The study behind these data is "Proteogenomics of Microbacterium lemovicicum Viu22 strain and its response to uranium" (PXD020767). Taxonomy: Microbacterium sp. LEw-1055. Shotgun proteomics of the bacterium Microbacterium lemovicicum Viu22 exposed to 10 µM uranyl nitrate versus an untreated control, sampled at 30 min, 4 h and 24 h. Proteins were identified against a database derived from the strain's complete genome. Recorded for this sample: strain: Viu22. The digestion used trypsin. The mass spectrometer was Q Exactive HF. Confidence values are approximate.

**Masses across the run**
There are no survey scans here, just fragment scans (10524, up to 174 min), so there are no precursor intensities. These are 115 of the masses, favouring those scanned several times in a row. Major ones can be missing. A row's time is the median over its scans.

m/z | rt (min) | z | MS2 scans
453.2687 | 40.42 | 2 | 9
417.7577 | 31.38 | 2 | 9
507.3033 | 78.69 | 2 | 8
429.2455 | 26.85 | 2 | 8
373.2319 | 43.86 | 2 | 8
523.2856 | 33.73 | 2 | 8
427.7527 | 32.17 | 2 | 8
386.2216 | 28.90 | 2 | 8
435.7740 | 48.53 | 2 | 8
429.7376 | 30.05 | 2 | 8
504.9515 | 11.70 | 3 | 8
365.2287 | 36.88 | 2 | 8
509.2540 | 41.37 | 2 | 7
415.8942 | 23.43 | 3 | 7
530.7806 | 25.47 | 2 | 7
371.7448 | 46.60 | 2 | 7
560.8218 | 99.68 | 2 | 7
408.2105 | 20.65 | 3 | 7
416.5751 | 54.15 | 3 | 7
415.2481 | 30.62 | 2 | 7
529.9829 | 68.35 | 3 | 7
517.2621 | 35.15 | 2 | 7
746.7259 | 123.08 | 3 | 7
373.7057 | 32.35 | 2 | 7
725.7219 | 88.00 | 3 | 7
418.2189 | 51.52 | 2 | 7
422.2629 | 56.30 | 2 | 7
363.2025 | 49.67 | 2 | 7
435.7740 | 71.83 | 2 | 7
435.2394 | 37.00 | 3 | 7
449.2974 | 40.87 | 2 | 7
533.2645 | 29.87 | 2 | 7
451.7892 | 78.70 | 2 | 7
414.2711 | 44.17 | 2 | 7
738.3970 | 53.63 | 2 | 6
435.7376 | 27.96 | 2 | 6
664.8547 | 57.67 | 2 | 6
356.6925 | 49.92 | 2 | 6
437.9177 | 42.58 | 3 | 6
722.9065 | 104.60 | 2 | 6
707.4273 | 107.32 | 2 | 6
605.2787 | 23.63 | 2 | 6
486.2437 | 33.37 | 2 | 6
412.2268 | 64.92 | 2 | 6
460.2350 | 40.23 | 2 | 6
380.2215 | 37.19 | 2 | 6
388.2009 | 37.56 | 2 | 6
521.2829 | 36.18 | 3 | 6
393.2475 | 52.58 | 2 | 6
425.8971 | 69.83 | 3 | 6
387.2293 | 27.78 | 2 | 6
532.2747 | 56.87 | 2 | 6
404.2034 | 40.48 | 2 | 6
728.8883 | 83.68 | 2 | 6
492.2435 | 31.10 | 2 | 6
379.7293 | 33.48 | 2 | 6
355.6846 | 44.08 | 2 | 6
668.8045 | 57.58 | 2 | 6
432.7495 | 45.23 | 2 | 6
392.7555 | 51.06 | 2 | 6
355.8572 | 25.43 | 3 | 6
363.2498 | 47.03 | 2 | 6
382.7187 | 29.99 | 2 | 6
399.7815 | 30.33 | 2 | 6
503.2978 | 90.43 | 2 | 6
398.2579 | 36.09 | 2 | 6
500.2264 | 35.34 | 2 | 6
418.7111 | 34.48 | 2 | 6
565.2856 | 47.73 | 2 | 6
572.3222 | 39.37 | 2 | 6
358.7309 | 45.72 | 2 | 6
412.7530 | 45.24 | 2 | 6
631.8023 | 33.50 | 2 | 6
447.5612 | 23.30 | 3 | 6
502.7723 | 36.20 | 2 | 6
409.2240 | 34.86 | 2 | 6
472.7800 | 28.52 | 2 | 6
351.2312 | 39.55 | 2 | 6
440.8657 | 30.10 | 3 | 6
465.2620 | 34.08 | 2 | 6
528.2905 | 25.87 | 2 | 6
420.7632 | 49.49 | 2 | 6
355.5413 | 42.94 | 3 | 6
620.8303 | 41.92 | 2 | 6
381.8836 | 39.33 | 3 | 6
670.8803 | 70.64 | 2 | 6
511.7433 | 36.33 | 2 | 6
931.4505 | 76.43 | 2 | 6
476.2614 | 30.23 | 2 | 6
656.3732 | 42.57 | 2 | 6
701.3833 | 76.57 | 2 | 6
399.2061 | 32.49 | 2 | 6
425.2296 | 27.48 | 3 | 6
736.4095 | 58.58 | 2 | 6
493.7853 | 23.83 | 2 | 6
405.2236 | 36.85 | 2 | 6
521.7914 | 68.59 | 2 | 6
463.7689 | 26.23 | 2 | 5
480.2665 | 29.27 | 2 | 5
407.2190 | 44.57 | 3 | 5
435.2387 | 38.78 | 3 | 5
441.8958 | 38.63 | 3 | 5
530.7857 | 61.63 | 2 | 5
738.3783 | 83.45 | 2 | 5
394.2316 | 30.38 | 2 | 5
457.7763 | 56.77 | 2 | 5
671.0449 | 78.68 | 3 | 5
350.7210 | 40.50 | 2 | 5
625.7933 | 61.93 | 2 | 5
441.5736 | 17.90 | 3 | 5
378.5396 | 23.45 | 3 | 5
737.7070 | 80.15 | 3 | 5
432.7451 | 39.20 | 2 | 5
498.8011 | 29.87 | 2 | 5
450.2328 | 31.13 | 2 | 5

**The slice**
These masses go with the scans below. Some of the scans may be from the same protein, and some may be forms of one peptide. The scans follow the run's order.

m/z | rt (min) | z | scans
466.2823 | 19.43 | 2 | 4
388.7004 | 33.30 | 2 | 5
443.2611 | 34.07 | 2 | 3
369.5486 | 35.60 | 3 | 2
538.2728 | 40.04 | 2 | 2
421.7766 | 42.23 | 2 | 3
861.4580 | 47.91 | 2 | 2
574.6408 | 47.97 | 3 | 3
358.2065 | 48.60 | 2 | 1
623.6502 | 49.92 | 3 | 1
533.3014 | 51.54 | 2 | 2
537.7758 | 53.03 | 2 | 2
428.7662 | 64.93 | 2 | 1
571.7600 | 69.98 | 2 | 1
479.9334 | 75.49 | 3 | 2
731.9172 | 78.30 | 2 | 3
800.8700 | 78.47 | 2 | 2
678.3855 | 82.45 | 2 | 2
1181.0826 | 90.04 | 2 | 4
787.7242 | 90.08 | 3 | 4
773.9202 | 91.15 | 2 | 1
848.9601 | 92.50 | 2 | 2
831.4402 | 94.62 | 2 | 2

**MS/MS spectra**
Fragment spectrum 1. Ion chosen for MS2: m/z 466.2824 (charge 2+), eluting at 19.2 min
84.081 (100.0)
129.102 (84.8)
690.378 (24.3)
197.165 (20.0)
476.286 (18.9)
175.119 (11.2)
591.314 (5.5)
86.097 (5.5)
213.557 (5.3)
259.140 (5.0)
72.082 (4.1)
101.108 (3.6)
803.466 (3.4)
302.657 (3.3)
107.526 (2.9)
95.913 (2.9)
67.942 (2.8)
Annotated peaks: 175.12: y1 +R, 476.29: y4 +TVT, 591.31: y5 +D, 690.38: y6 +V, 803.47: y7 +I, 259.14: y2-NH3, 101.11: a1, 72.08: imm(V), 84.08: imm(K-NH3), 86.10: imm(L/I)
Best match: KIVDTVTR
Chance of being right: 99%
From: Small ribosomal subunit protein uS10 (rpsJ, A0A147EWE7, Microbacterium testaceum)

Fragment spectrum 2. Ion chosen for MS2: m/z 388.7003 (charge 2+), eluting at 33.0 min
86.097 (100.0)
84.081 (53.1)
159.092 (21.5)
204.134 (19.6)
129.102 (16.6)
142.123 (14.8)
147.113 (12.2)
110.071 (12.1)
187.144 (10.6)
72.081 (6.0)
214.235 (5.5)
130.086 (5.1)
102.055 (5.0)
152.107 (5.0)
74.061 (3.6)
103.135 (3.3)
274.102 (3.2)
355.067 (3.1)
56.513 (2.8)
Annotated peaks: -
Best match: unidentified

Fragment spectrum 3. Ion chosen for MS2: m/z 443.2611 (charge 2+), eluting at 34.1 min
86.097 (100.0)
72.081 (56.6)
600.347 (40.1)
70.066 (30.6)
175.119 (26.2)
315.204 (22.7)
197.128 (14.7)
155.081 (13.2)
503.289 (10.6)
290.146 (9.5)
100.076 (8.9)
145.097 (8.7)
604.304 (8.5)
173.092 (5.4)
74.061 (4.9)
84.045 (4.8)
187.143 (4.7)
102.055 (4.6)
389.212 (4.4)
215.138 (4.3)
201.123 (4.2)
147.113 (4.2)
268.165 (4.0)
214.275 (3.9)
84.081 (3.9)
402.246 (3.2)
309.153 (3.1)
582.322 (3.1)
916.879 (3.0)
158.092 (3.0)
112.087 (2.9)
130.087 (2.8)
Annotated peaks: 175.12: y1 +R, 402.25: y3 +QV, 503.29: y4 +T, 600.35: y5 +P, 173.09: b2 +AT, 158.09: y1-NH3, 155.08: b2-H2O, 268.17: b3-H2O, 145.10: a2, 187.14: int. TL-CO, 197.13: int. TL-H2O, 215.14: int. TL, 70.07: imm(P), 72.08: imm(V), 74.06: imm(T), 84.05: imm(Q-NH3), 86.10: imm(L/I), 112.09: imm(R-NH3)
Best match: ATLPTQVR
Chance of being right: 99%

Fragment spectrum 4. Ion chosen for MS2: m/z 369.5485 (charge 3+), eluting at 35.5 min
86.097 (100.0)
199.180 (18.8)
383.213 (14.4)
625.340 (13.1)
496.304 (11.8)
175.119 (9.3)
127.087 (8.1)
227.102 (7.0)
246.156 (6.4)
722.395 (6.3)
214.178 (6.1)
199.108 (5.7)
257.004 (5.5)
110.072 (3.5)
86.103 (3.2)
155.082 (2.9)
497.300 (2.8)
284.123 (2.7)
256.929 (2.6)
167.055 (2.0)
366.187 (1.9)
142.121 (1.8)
Annotated peaks: 175.12: y1 +R, 246.16: y2 +A, 383.21: y3 +H, 496.30: y4 +I, 625.34: y5 +E, 722.40: y6 +P, 366.19: y3-NH3, 199.18: a2, 127.09: int. GP-CO, 155.08: int. GP, 199.11: int. PE-CO, 227.10: int. PE, 284.12: int. GPE, 86.10: imm(L/I), 110.07: imm(H)
Best match: IITGPEIHAR
Chance of being right: 99%

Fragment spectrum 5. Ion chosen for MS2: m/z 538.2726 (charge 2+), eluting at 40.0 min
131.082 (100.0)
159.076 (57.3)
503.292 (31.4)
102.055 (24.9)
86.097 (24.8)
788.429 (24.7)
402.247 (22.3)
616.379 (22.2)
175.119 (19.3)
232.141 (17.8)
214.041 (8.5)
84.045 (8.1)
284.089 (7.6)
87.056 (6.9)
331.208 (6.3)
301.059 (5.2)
Annotated peaks: 175.12: y1 +R, 232.14: y2 +G, 331.21: y3 +V, 402.25: y4 +A, 503.29: y5 +T, 616.38: y6 +L, 788.43: y8 +GD, 159.08: b2 +SA, 131.08: a2, 84.05: imm(E-H2O), 86.10: imm(L/I), 102.06: imm(E)
Best match: SAEGDLTAVGR
Chance of being right: 99%

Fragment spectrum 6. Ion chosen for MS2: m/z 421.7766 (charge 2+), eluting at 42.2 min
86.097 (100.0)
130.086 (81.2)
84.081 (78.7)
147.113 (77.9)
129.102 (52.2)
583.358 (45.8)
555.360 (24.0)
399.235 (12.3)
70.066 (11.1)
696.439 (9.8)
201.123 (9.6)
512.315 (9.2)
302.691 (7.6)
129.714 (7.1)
Annotated peaks: 147.11: y1 +K, 399.24: b3 +RIE, 512.32: b4 +L, 583.36: b5 +A, 696.44: b6 +L, 129.10: y1-H2O, 130.09: y1-NH3, 555.36: a5, 84.08: imm(K-NH3), 86.10: imm(L/I)
Best match: RIELALK
Chance of being right: 99%
From: Ribonuclease E (NS220_00840, A0A147F1D5, Microbacterium testaceum)

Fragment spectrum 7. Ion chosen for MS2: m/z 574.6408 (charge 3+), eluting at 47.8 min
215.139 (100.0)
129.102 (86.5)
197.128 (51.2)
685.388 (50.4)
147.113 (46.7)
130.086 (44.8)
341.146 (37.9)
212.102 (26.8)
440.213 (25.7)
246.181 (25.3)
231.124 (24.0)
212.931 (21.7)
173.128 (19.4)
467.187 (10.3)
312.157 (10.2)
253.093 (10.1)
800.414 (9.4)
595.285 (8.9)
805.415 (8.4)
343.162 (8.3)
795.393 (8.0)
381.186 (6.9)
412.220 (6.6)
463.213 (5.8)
Annotated peaks: 147.11: y1 +K, 246.18: y2 +V, 173.13: y3++ +V, 685.39: y6 +PNE, 800.41: y7 +D, 412.22: b7++, 129.10: y1-H2O, 130.09: y1-NH3, 312.16: b3-H2O, 805.42: b7-H2O, 215.14: a2, 212.10: int. PN, 253.09: int. HD, 341.15: int. PNE, 343.16: int. NEV, 381.19: int. KHD, 440.21: int. PNEV, 467.19: int. HDVD
Best match: ELSIKHDVDPNEVVK
Chance of being right: 90%

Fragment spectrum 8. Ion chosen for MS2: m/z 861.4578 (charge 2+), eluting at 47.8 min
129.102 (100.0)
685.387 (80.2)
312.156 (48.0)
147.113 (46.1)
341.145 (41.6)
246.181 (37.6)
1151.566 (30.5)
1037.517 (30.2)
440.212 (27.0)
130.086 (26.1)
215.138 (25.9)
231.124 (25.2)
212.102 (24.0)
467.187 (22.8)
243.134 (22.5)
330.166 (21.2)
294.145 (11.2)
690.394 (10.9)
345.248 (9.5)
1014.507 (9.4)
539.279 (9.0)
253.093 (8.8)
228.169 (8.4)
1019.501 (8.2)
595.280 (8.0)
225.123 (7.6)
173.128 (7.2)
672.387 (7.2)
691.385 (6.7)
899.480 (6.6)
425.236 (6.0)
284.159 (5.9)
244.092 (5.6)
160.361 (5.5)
The same neutral mass as scan 7, in a different charge state and at about the same time. The peaks in common include scan 7's y1, y2 and y6.
Annotated peaks: 147.11: y1 +K, 246.18: y2 +V, 345.25: y3 +V, 685.39: y6 +PNE, 899.48: y8 +VD, 1014.51: y9 +D, 1151.57: y10 +H, 243.13: b2 +EL, 330.17: b3 +S, 1037.52: b9, 129.10: y1-H2O, 130.09: y1-NH3, 228.17: y2-H2O, 225.12: b2-H2O, 312.16: b3-H2O, 425.24: b4-H2O, 690.39: b6-H2O, 215.14: a2, 212.10: int. PN, 244.09: int. NE, 253.09: int. HD, 341.15: int. PNE, 440.21: int. PNEV, 467.19: int. HDVD, 539.28: int. PNEVV
Best match: ELSIKHDVDPNEVVK
Chance of being right: 99%

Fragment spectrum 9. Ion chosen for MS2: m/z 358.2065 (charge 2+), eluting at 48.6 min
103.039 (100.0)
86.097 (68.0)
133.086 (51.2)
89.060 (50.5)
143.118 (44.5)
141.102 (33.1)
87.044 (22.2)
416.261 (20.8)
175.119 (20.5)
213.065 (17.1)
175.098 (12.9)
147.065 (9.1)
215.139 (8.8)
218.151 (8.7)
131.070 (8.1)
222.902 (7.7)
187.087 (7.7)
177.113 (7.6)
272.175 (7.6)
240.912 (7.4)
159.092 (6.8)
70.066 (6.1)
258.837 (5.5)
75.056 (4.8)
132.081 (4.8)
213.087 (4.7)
Annotated peaks: -
Best match: unassigned

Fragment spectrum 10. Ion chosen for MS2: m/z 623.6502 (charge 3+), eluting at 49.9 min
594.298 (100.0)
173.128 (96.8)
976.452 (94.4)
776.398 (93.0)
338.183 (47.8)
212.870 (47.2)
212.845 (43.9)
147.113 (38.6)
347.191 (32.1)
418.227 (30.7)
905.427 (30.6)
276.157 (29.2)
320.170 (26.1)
Annotated peaks: 147.11: y1 +K, 276.16: y2 +E, 347.19: y3 +A, 418.23: y4 +A, 905.43: y9, 976.45: y10 +A, 338.18: b3 +SIH, 594.30: b6 +AGQ, 320.17: b3-H2O, 776.40: b8-H2O, 173.13: a2
Best match: SIHAGQVTVADGSDLAAEK
Chance of being right: 90%

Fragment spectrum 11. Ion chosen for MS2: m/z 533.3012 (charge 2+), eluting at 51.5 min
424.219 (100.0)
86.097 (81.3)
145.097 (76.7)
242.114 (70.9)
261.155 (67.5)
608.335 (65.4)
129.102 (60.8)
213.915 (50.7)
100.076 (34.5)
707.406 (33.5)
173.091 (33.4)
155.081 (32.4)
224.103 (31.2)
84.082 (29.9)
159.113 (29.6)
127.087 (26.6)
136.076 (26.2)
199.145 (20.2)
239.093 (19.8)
Annotated peaks: 261.16: y3 +GGK, 424.22: y4 +Y, 608.34: y6 +AI, 707.41: y7 +V, 173.09: b2 +AT, 129.10: y1-H2O, 155.08: b2-H2O, 242.11: b3-H2O, 145.10: a2, 199.15: int. VV, 84.08: imm(K-NH3), 86.10: imm(L/I), 136.08: imm(Y)
Best match: ATSVVAIYGGK
Chance of being right: 99%

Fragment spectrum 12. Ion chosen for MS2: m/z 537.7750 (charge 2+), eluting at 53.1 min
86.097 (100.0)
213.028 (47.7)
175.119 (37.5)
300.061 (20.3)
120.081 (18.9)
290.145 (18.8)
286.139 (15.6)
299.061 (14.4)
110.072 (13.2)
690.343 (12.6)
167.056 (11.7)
Annotated peaks: 175.12: y1 +R, 290.15: y2 +D, 690.34: y6, 286.14: b3 +DGL, 86.10: imm(L/I)
Best match: DGLVVVSDDR
Chance of being right: 90%

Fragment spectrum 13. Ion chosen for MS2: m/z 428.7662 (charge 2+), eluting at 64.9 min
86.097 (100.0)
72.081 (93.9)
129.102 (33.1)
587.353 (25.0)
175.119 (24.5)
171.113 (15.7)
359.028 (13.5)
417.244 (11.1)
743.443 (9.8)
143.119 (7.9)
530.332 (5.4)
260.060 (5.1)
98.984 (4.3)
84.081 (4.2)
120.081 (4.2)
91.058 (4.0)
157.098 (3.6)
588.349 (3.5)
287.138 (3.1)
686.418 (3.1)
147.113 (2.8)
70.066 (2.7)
Annotated peaks: 175.12: y1 +R, 417.24: y3 +LE, 530.33: y4 +I, 587.35: y5 +G, 686.42: y6 +V, 743.44: y7 +G, 171.11: b2 +LG, 287.14: y2-NH3, 143.12: a2, 129.10: int. GV-CO, 157.10: int. GV, 72.08: imm(V), 86.10: imm(L/I)
Best match: LGVGILER
Chance of being right: 99%

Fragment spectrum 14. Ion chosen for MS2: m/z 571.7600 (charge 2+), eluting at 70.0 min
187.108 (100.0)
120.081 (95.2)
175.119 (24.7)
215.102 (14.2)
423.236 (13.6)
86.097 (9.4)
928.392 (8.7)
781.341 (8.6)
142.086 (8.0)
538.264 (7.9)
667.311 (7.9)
Annotated peaks: 175.12: y1 +R, 423.24: y3 +FT, 538.26: y4 +D, 667.31: y5 +E, 781.34: y6 +N, 215.10: b2 +DV, 187.11: a2, 120.08: imm(F)
Best match: DVFNEDFTR
Chance of being right: 99%
From: Ribonuclease E (NS220_00840, A0A147F1D5, Microbacterium testaceum)

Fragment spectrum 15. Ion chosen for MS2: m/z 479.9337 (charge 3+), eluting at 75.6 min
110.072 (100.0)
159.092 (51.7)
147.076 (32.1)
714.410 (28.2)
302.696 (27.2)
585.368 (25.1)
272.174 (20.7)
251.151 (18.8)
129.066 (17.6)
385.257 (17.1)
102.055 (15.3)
Annotated peaks: 272.17: y2 +PR, 385.26: y3 +I, 110.07: imm(H)
Best match: TPVVHDVSFAIPR
Chance of being right: 45%
From: ABC transporter ATP-binding protein (RSA3_00330, A0A147FCS0, Microbacterium testaceum), if the peptide is right

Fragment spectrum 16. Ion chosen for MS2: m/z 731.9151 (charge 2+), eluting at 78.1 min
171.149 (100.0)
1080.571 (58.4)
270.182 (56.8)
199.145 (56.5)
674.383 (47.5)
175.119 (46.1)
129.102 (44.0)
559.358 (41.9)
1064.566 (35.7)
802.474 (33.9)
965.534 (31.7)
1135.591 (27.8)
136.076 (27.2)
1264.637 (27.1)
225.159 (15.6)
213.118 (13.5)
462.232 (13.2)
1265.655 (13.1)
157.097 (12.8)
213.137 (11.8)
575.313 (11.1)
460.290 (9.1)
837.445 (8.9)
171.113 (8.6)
Annotated peaks: 175.12: y1 +R, 460.29: y4 +ATL, 559.36: y5 +V, 674.38: y6 +D, 802.47: y7 +K, 965.53: y8 +Y, 1080.57: y9 +D, 157.10: b2 +VG, 270.18: b3 +L, 129.10: a2, 171.11: int. GL, 136.08: imm(Y)
Best match: VGLIDYKDVATLR
Chance of being right: 99%
Likely co-fragmented peptide: VVEAGGLYVLGTER [z=2] - 199.15: b2, 462.23: y4, 575.31: y5, 837.45: y7, 1064.57: y10

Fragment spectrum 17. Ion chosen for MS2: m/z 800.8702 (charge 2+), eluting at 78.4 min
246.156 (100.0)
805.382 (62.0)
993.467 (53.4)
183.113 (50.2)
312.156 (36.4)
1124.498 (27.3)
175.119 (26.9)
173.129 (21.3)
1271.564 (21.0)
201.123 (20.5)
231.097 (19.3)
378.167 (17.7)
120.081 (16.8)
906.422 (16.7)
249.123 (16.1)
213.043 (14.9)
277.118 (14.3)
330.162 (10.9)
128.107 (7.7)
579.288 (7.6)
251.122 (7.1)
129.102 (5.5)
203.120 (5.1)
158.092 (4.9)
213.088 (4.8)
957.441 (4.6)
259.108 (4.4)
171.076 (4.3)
Annotated peaks: 175.12: y1 +R, 246.16: y2 +A, 579.29: y5 +FAD, 805.38: y7 +PE, 906.42: y8 +T, 993.47: y9 +S, 1124.50: y10 +M, 1271.56: y11 +F, 201.12: b2 +VT, 330.16: b3 +E, 158.09: y1-NH3, 183.11: b2-H2O, 312.16: b3-H2O, 173.13: a2, 213.09: int. TE-H2O, 231.10: int. TE, 249.12: int. EF-CO, 259.11: int. EF-H2O, 277.12: int. EF, 378.17: int. TEF, 120.08: imm(F)
Best match: VTEFMSTPEFADAR
Chance of being right: 99%

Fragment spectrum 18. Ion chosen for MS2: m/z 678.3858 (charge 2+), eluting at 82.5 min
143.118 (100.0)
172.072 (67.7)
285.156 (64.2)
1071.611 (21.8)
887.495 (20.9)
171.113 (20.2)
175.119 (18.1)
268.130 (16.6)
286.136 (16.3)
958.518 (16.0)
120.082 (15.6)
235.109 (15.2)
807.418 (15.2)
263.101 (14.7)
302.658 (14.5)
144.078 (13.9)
Annotated peaks: 175.12: y1 +R, 887.50: y9, 1071.61: y11 +LA, 172.07: b2 +NG, 285.16: b3 +I, 268.13: b3-NH3, 144.08: a2, 143.12: int. GI-CO, 171.11: int. GI
Best match: NGILATGVLAAAER
Chance of being right: 90%

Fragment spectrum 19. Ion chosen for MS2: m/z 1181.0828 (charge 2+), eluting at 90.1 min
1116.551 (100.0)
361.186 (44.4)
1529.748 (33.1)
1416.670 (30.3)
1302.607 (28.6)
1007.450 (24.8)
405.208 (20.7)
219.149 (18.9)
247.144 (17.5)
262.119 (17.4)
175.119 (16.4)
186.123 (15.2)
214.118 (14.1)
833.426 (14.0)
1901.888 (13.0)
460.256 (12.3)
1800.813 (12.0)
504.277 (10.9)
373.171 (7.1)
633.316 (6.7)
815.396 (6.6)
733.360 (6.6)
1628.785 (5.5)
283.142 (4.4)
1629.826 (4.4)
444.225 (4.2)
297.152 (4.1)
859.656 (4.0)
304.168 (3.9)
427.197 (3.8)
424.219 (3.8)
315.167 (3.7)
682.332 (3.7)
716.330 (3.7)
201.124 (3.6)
Annotated peaks: 175.12: y1 +R, 304.17: y2 +E, 405.21: y3 +T, 504.28: y4 +V, 633.32: y5 +E, 833.43: y7 +TV, 1302.61: y12, 1416.67: y13 +N, 1529.75: y14 +L, 1628.79: y15 +V, 1901.89: y18 +TGD, 247.14: b2 +VF, 361.19: b3 +N, 460.26: b4 +V, 733.36: b7 +TGD, 1116.55: b11, 716.33: b7-NH3, 815.40: b8-NH3, 219.15: a2, 186.12: int. NV-CO, 201.12: int. VT, 214.12: int. NV, 262.12: int. FN, 315.17: int. NVT, 373.17: int. VTGD
Best match: VFNVTGDVLNGEPGETVEVTER
Chance of being right: 99%

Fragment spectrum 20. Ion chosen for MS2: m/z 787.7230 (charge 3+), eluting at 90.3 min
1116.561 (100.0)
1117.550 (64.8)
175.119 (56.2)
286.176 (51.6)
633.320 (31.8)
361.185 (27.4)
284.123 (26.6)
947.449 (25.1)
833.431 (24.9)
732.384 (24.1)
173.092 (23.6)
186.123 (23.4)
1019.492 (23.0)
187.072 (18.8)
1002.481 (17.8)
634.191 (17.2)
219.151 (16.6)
Same neutral mass as scan 19, in a different charge state and at about the same time. Recurring here: that scan's b3, b11, y1, y5 and y7.
Annotated peaks: 175.12: y1 +R, 633.32: y5, 732.38: y6 +V, 833.43: y7 +T, 1019.49: y9 +GE, 361.19: b3 +VFN, 1116.56: b11, 219.15: a2, 187.07: int. GE, 284.12: int. GEP
Best match: VFNVTGDVLNGEPGETVEVTER
Chance of being right: 90%

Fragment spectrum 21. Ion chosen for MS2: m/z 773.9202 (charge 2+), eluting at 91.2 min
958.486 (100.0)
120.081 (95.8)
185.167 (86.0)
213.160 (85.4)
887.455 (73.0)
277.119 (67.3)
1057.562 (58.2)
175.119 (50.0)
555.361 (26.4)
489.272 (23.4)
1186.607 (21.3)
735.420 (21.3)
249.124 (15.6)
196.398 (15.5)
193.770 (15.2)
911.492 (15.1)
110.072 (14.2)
Annotated peaks: -
Best match: unknown

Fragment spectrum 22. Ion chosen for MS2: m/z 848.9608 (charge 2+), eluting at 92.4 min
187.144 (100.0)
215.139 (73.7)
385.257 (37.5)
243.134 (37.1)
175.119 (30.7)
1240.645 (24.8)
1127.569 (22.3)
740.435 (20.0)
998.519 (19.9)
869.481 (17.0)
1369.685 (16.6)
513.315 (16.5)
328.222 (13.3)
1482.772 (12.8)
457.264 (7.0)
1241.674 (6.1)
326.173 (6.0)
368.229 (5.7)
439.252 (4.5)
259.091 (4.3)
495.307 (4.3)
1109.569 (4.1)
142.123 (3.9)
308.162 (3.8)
Annotated peaks: 175.12: y1 +R, 385.26: y3 +PL, 513.32: y4 +Q, 740.44: y6 +NI, 869.48: y7 +E, 998.52: y8 +E, 1127.57: y9 +E, 1240.65: y10 +L, 1369.69: y11 +E, 1482.77: y12 +L, 215.14: b2 +TI, 328.22: b3 +L, 457.26: b4 +E, 368.23: y3-NH3, 1109.57: y9-H2O, 439.25: b4-H2O, 187.14: a2, 243.13: int. LE, 259.09: int. EE
Best match: TILELEEENIQPLR
Chance of being right: 99%

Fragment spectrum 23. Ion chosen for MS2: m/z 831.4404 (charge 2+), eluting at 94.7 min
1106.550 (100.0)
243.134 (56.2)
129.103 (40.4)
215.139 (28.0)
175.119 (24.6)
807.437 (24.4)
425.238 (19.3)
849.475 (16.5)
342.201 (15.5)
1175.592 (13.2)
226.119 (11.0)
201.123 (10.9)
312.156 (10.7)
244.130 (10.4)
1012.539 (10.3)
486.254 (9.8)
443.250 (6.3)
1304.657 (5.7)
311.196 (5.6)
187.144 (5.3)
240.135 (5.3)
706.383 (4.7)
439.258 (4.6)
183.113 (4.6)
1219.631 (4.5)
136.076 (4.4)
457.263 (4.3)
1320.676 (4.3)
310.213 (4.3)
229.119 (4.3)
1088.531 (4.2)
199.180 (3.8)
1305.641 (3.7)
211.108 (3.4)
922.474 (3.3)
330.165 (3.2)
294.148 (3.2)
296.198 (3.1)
Annotated peaks: 175.12: y1 +R, 706.38: y6, 807.44: y7 +T, 922.47: y8 +D, 1106.55: y10 +PS, 1219.63: y11 +L, 1320.68: y12 +T, 243.13: b2 +LE, 342.20: b3 +V, 443.25: b4 +T, 1088.53: y10-H2O, 425.24: b4-H2O, 215.14: a2, 183.11: int. VT-H2O, 201.12: int. VT, 211.11: int. EV-H2O, 229.12: int. EV, 312.16: int. EVT-H2O, 330.17: int. EVT
Best match: LEVTLPSDTPFTSVR
Chance of being right: 99%

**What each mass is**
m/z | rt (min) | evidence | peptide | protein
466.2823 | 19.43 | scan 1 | KIVDTVTR | rpsJ
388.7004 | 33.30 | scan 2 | unassigned | -
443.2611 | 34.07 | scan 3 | ATLPTQVR | -
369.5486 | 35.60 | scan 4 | IITGPEIHAR | -
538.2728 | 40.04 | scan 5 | SAEGDLTAVGR | -
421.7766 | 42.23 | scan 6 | RIELALK | Ribonuclease E (A0A147F1D5)
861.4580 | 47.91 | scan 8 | ELSIKHDVDPNEVVK | -
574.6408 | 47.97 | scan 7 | ELSIKHDVDPNEVVK | -
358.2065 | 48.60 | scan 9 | unassigned | -
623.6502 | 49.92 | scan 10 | SIHAGQVTVADGSDLAAEK | -
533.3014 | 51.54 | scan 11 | ATSVVAIYGGK | -
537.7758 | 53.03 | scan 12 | DGLVVVSDDR | -
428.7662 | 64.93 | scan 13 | LGVGILER | -
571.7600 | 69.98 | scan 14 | DVFNEDFTR | Ribonuclease E (A0A147F1D5)
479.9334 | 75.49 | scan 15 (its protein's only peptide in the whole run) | TPVVHDVSFAIPR (only a guess) | ABC transporter ATP-binding protein (A0A147FCS0), if the peptide is right (rests on one peptide)
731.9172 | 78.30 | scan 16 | VGLIDYKDVATLR | -
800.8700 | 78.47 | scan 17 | VTEFMSTPEFADAR | -
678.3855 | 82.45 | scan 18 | NGILATGVLAAAER | -
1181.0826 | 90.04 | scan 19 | VFNVTGDVLNGEPGETVEVTER | -
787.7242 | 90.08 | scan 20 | VFNVTGDVLNGEPGETVEVTER | -
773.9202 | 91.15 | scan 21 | unassigned | -
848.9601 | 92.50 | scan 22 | TILELEEENIQPLR | -
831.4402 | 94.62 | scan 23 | LEVTLPSDTPFTSVR | -

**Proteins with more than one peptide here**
- Scans 6 and 14: 2 peptides of Ribonuclease E (NS220_00840, A0A147F1D5, Microbacterium testaceum). These scans cover residues 330-336 and 459-467 of its 828 residues.